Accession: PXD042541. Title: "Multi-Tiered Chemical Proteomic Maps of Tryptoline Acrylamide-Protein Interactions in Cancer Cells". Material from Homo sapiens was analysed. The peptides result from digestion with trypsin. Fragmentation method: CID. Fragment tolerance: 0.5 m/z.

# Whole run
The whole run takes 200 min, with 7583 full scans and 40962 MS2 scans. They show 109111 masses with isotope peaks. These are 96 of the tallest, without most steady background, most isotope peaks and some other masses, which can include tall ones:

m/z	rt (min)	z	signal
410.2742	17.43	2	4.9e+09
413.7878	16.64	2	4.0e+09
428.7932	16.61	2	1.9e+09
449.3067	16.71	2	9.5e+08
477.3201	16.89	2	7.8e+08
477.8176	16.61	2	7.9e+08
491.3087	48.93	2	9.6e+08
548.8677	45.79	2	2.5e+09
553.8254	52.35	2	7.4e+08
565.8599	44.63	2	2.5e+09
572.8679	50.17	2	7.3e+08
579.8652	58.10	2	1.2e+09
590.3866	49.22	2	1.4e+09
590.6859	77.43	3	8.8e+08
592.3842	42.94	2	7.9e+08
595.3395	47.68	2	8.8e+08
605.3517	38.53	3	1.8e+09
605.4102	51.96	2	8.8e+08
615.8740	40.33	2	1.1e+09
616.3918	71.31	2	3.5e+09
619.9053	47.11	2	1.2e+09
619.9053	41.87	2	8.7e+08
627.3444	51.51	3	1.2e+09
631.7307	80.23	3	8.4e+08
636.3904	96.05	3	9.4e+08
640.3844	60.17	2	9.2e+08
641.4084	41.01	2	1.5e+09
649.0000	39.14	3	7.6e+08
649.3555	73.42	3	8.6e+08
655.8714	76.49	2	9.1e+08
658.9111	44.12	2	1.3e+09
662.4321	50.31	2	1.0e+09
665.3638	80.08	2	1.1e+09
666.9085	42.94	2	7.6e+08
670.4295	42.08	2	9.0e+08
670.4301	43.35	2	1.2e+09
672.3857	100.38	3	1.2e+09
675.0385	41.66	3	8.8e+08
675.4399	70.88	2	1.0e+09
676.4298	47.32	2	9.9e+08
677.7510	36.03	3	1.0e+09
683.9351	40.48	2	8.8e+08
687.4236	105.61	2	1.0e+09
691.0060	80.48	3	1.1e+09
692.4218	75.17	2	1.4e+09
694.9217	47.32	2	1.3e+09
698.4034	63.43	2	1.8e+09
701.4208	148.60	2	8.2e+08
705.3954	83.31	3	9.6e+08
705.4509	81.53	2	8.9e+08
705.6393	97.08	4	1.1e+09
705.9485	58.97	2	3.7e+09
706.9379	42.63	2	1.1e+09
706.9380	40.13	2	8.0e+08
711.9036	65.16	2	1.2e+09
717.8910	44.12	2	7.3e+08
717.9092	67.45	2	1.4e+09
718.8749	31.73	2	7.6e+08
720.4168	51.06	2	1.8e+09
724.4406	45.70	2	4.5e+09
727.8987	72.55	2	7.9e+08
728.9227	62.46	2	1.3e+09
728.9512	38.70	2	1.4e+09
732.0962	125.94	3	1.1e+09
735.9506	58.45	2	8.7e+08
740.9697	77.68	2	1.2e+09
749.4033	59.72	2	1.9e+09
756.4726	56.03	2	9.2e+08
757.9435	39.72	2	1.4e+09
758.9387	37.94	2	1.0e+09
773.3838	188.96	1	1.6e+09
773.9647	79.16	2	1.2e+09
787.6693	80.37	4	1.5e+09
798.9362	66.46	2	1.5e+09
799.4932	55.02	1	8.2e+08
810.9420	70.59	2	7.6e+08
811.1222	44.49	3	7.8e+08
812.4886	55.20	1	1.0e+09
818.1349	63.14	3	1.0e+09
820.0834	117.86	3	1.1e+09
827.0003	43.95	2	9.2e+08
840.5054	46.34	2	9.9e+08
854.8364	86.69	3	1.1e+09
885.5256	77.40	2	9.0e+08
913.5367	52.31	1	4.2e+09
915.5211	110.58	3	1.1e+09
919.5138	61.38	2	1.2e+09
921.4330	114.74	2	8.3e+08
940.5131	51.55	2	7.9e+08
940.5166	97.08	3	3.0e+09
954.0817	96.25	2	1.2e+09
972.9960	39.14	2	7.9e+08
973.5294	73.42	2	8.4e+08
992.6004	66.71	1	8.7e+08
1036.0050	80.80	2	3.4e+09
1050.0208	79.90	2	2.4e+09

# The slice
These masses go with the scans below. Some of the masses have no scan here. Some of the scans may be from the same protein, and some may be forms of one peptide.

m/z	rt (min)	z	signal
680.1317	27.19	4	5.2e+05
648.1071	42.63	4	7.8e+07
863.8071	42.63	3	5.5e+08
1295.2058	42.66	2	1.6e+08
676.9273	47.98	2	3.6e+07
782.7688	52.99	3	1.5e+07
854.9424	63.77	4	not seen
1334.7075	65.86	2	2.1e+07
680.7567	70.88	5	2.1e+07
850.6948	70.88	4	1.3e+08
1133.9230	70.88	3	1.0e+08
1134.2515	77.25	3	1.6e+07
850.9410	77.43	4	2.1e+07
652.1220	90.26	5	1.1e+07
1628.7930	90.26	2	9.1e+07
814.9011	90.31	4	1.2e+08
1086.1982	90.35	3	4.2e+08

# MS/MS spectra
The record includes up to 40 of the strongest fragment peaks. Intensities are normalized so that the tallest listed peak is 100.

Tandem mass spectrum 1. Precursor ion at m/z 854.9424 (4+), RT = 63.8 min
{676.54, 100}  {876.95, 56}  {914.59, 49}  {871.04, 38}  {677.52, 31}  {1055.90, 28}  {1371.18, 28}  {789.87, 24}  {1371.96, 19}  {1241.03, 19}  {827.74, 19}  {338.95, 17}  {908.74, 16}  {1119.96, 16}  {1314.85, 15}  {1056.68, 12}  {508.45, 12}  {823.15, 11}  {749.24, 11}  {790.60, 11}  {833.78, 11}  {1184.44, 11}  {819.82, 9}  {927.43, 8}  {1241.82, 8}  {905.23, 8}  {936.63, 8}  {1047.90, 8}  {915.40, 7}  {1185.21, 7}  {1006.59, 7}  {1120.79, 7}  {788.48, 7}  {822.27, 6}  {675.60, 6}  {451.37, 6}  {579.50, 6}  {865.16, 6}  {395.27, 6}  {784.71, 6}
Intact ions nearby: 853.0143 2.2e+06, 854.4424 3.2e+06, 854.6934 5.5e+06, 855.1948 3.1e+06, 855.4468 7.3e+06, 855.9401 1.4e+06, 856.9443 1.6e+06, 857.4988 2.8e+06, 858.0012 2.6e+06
Ranking:
* (tmtpro)-GGPPGQFHDNAN(deam)GGQNGTVQEIM(ox)IPAGK(tmtpro): uncertain
* (tmtpro)-GGPPGQFHDNANGGQN(deam)GTVQEIM(ox)IPAGK(tmtpro): outside chance
* (tmtpro)-GGPPGQFHDN(deam)ANGGQNGTVQEIM(ox)IPAGK(tmtpro): outside chance
Source protein: Far upstream element-binding protein 2 (KHSRP, Q92945)
Fragment matches (best match):
* 451.37 = y_1
* 508.45 = y_2
* 579.50 = y_3
* 676.54 = y_4
* 338.95 = y_4++
* 789.87 = y_5
* 395.27 = y_5++
* 936.63 = y_6
* 749.24 = b_12++
* 927.43 = b_16++
* 1006.59 = b_18++
* 1055.90 = b_19++
* 1119.96 = b_20++
* 1184.44 = b_21++
* 1241.03 = b_22++
* 1314.85 = b_23++
* 1371.18 = b_24++
* 677.52 = y_4 13C

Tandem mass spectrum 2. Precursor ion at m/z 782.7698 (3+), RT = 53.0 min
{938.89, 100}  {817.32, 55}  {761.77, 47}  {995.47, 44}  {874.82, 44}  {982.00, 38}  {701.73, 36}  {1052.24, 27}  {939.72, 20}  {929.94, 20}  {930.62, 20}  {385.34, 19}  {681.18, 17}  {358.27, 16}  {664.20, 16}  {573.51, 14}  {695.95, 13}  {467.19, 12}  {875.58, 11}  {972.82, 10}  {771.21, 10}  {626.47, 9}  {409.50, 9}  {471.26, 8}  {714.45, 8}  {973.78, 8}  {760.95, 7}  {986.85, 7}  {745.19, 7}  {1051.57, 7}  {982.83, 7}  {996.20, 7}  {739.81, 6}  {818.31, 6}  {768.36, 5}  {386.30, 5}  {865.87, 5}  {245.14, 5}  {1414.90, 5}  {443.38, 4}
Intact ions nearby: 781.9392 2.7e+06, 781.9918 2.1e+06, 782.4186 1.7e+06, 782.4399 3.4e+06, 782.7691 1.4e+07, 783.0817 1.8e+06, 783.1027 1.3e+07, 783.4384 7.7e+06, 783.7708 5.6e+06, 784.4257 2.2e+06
Ranking:
* MILIQDGSQNTNVDK(tmtpro)PLR: secure
Source protein: Far upstream element-binding protein 2 (KHSRP, Q92945)
Fragment matches:
* 385.34 = y_3
* 409.50 = y_4++
* 467.19 = y_5++
* 573.51 = y_7++
* 681.18 = y_9++
* 745.19 = y_10++
* 874.82 = y_13++
* 938.89 = y_14++
* 626.47 = y_14+++
* 995.47 = y_15++
* 1051.57 = y_16++
* 701.73 = y_16+++
* 245.14 = b_2
* 358.27 = b_3
* 471.26 = b_4
* 714.45 = b_6
* 771.21 = b_7
* 1414.90 = b_13
* 982.00 = b_15++
* 443.38 = a_4
* 817.32 = y_12++ or y_4
* 929.94 = y_14-H2O++ or y_14-NH3++
* 386.30 = y_3 13C

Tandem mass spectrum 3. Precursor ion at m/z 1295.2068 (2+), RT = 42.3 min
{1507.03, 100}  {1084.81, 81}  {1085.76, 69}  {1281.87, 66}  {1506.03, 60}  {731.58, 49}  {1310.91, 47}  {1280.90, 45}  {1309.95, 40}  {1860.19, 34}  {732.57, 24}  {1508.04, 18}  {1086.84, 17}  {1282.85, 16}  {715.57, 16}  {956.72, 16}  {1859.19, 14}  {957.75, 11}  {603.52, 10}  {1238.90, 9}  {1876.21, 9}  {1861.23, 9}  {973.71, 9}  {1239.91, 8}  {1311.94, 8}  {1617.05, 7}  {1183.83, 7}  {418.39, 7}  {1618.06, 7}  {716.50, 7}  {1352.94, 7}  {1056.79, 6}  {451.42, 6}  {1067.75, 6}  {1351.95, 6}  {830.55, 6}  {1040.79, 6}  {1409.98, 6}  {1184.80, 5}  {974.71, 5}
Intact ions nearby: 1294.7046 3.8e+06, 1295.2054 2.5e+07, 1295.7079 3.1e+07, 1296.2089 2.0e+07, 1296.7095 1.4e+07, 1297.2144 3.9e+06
Ranking:
* (tmtpro)-IGQQPQQPGAPPQQDYTK(tmtpro): secure
Source protein: Far upstream element-binding protein 2 (KHSRP, Q92945)
Fragment matches:
* 451.42 = y_1
* 715.57 = y_3
* 830.55 = y_4
* 1183.83 = y_7
* 1280.90 = y_8
* 1351.95 = y_9
* 1506.03 = y_11
* 1859.19 = y_14
* 418.39 = b_1
* 603.52 = b_3
* 731.58 = b_4
* 956.72 = b_6
* 1084.81 = b_7
* 1238.90 = b_9
* 1309.95 = b_10
* 1617.05 = y_12-NH3
* 1067.75 = b_7-NH3
* 1056.79 = a_7
* 716.50 = y_3 13C
* 732.57 = b_4 13C
* 957.75 = b_6 13C
* 1085.76 = b_7 13C
* 1184.80 = y_7 13C
* 1239.91 = b_9 13C
* 1618.06 = y_12-NH3 13C

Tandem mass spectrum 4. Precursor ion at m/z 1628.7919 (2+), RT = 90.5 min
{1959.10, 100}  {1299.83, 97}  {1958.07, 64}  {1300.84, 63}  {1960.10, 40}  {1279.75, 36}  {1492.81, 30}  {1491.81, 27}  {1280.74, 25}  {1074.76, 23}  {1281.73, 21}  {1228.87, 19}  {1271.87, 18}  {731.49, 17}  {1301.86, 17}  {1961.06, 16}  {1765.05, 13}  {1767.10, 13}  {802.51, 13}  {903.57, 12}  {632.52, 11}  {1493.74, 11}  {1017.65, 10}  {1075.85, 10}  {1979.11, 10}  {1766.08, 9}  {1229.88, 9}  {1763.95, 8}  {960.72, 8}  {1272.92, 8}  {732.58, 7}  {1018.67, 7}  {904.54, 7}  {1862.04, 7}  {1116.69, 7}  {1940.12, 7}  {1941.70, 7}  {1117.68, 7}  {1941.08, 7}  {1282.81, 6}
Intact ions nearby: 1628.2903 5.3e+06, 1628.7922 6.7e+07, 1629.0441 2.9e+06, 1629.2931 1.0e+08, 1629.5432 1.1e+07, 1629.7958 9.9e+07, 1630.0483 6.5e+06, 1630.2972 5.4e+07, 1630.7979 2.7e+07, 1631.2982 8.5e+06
Ranking:
* (tmtpro)-QAQVATGGGPGAPPGSQPDYSAAWAEYYR: probable
Source protein: Far upstream element-binding protein 2 (KHSRP, Q92945)
Fragment matches:
* 1116.69 = y_9
* 1279.75 = y_10
* 1491.81 = y_12
* 1763.95 = y_15
* 1958.07 = y_17
* 632.52 = b_3
* 731.49 = b_4
* 802.51 = b_5
* 903.57 = b_6
* 960.72 = b_7
* 1017.65 = b_8
* 1074.76 = b_9
* 1228.87 = b_11
* 1299.83 = b_12
* 1940.12 = y_17-H2O
* 1271.87 = a_12
* 732.58 = b_4 13C
* 904.54 = b_6 13C
* 1018.67 = b_8 13C
* 1075.85 = b_9 13C
* 1229.88 = b_11 13C
* 1280.74 = y_10 13C
* 1300.84 = b_12 13C
* 1492.81 = y_12 13C

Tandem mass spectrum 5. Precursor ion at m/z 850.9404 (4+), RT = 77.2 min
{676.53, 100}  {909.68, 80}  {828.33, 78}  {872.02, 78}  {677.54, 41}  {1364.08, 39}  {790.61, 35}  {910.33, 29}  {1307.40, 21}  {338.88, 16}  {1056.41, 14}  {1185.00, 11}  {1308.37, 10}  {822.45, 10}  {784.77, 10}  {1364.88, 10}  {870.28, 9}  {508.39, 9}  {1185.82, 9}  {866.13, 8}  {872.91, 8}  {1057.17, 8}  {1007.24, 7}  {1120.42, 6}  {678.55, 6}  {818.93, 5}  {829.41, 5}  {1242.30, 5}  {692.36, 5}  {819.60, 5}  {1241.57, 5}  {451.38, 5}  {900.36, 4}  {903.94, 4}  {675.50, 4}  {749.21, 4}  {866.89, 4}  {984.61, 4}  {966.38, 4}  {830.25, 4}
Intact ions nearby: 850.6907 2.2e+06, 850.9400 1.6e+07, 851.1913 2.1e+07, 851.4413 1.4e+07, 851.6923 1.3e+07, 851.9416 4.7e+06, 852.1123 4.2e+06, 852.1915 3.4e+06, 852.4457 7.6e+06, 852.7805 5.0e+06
Ranking:
* (tmtpro)-GGPPGQFHDNAN(deam)GGQNGTVQEIMIPAGK(tmtpro): outside chance
* (tmtpro)-GGPPGQFHDN(deam)ANGGQNGTVQEIMIPAGK(tmtpro): outside chance
* (tmtpro)-GGPPGQ(deam)FHDNANGGQNGTVQEIMIPAGK(tmtpro): outside chance
* (tmtpro)-GGPPGQFHDNANGGQN(deam)GTVQEIMIPAGK(tmtpro): outside chance
Source protein: Far upstream element-binding protein 2 (KHSRP, Q92945), if the peptide is right
Fragment matches (best match):
* 451.38 = y_1
* 508.39 = y_2
* 676.53 = y_4
* 338.88 = y_4++
* 819.60 = y_21+++
* 749.21 = b_12++
* 870.28 = b_15++
* 1056.41 = b_19++
* 1120.42 = b_20++
* 1185.00 = b_21++
* 1241.57 = b_22++
* 677.54 = y_4 13C

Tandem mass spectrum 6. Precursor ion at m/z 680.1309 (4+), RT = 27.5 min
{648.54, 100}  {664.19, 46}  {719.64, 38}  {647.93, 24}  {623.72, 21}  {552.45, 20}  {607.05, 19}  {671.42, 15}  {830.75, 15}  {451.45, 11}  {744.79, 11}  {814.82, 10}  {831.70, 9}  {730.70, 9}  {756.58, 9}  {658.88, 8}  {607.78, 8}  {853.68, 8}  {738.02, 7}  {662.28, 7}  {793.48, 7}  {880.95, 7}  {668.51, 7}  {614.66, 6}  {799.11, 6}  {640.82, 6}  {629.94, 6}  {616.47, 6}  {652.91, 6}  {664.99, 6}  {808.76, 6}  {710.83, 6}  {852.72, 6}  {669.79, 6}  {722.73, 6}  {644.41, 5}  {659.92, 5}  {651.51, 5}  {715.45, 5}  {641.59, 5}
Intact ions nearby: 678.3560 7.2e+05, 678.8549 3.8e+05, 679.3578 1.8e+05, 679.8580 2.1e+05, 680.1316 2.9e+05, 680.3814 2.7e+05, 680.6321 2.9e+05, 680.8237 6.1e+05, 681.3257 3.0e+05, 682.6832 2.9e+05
Against scan 3, this peptide measures about 128.10 Da heavier. The peaks in common include that scan's y_1, y_3 and y_4.
Ranking:
* K(tmtpro)IGQQPQQPGAPPQQDYTK(tmtpro): favoured
* (tmtpro)-KIGQQPQQPGAPPQQDYTK(tmtpro): outside chance
Source protein: Far upstream element-binding protein 2 (KHSRP, Q92945)
Fragment matches (best match):
* 451.45 = y_1
* 552.45 = y_2
* 715.45 = y_3
* 830.75 = y_4
* 607.05 = b_8++
* 719.64 = b_11++
* 831.70 = y_4 13C

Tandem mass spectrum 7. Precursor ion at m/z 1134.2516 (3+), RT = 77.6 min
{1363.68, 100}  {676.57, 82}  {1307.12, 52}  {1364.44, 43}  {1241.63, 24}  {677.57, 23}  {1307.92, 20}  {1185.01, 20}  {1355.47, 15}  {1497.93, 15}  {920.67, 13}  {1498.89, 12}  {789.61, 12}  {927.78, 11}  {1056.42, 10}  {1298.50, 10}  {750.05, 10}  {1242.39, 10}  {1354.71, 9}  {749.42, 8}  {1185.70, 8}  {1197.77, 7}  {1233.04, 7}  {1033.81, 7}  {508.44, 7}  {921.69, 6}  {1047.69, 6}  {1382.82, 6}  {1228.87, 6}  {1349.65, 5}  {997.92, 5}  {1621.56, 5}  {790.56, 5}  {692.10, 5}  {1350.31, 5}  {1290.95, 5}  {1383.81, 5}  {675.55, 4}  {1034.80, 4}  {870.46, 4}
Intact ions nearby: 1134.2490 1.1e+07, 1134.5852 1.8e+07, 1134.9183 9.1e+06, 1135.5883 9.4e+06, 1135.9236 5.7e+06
Ranking:
* (tmtpro)-GGPPGQFHDNAN(deam)GGQNGTVQEIMIPAGK(tmtpro): favoured
* (tmtpro)-GGPPGQFHDN(deam)ANGGQNGTVQEIMIPAGK(tmtpro): outside chance
Source protein: Far upstream element-binding protein 2 (KHSRP, Q92945), if the peptide is right
Fragment matches (best match):
* 508.44 = y_2
* 676.57 = y_4
* 789.61 = y_5
* 920.67 = y_6
* 1033.81 = y_7
* 1290.95 = y_9
* 1228.87 = y_21++
* 1197.77 = b_9
* 1382.82 = b_11
* 692.10 = b_11++
* 1497.93 = b_12
* 749.42 = b_12++
* 870.46 = b_15++
* 927.78 = b_16++
* 1056.42 = b_19++
* 1185.01 = b_21++
* 677.57 = y_4 13C
* 790.56 = y_5 13C
* 921.69 = y_6 13C
* 1034.80 = y_7 13C
* 1383.81 = b_11 13C
* 1498.89 = b_12 13C

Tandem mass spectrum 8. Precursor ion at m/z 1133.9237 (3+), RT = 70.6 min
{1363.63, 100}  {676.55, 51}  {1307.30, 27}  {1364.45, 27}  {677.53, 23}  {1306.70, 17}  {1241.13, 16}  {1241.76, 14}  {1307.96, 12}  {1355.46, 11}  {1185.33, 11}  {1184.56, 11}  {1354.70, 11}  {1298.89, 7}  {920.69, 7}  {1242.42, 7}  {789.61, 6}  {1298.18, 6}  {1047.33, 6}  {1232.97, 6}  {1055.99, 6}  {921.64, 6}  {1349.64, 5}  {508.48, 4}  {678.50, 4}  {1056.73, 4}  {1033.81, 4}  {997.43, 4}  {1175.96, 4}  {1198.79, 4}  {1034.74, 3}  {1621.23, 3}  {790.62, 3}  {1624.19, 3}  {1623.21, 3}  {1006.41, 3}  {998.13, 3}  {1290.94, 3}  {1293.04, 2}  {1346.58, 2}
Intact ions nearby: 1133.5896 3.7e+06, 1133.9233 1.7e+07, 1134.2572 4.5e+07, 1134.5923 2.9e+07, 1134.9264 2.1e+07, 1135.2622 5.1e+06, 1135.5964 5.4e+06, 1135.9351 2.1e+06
Ranking:
* (tmtpro)-GGPPGQFHDNANGGQNGTVQEIMIPAGK(tmtpro): probable
Source protein: Far upstream element-binding protein 2 (KHSRP, Q92945)
Fragment matches:
* 508.48 = y_2
* 676.55 = y_4
* 789.61 = y_5
* 920.69 = y_6
* 1033.81 = y_7
* 1290.94 = y_9
* 1006.41 = b_18++
* 677.53 = y_4 13C
* 790.62 = y_5 13C

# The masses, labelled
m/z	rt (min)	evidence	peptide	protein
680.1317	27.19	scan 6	K(tmtpro)IGQQPQQPGAPPQQDYTK(tmtpro) (site uncertain)	KHSRP
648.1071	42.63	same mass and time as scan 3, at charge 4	(tmtpro)-IGQQPQQPGAPPQQDYTK(tmtpro)	KHSRP
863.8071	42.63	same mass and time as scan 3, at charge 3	(tmtpro)-IGQQPQQPGAPPQQDYTK(tmtpro)	KHSRP
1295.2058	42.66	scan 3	(tmtpro)-IGQQPQQPGAPPQQDYTK(tmtpro)	KHSRP
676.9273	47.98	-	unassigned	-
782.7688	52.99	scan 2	MILIQDGSQNTNVDK(tmtpro)PLR	KHSRP
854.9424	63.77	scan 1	(tmtpro)-GGPPGQFHDNAN(deam)GGQNGTVQEIM(ox)IPAGK(tmtpro) (site uncertain)	KHSRP
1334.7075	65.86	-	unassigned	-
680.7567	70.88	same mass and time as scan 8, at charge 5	(tmtpro)-GGPPGQFHDNANGGQNGTVQEIMIPAGK(tmtpro)	KHSRP
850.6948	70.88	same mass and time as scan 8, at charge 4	(tmtpro)-GGPPGQFHDNANGGQNGTVQEIMIPAGK(tmtpro)	KHSRP
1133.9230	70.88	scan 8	(tmtpro)-GGPPGQFHDNANGGQNGTVQEIMIPAGK(tmtpro)	KHSRP
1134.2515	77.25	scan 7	(tmtpro)-GGPPGQFHDNAN(deam)GGQNGTVQEIMIPAGK(tmtpro) (uncertain)	KHSRP, if the peptide is right
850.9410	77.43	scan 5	(tmtpro)-GGPPGQFHDNAN(deam)GGQNGTVQEIMIPAGK(tmtpro) (only a guess)	KHSRP, if the peptide is right
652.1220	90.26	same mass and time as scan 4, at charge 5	(tmtpro)-QAQVATGGGPGAPPGSQPDYSAAWAEYYR	KHSRP
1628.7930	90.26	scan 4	(tmtpro)-QAQVATGGGPGAPPGSQPDYSAAWAEYYR	KHSRP
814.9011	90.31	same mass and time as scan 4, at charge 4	(tmtpro)-QAQVATGGGPGAPPGSQPDYSAAWAEYYR	KHSRP
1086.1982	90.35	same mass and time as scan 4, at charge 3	(tmtpro)-QAQVATGGGPGAPPGSQPDYSAAWAEYYR	KHSRP

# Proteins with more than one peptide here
- Scans 1, 2, 3, 4, 6 and 8: 5 peptides of Far upstream element-binding protein 2 (KHSRP, Q92945). These scans cover residues 217-244, 267-284, 628-646 and 655-683 of its 711 residues. Scans 5 and 7 may belong here too.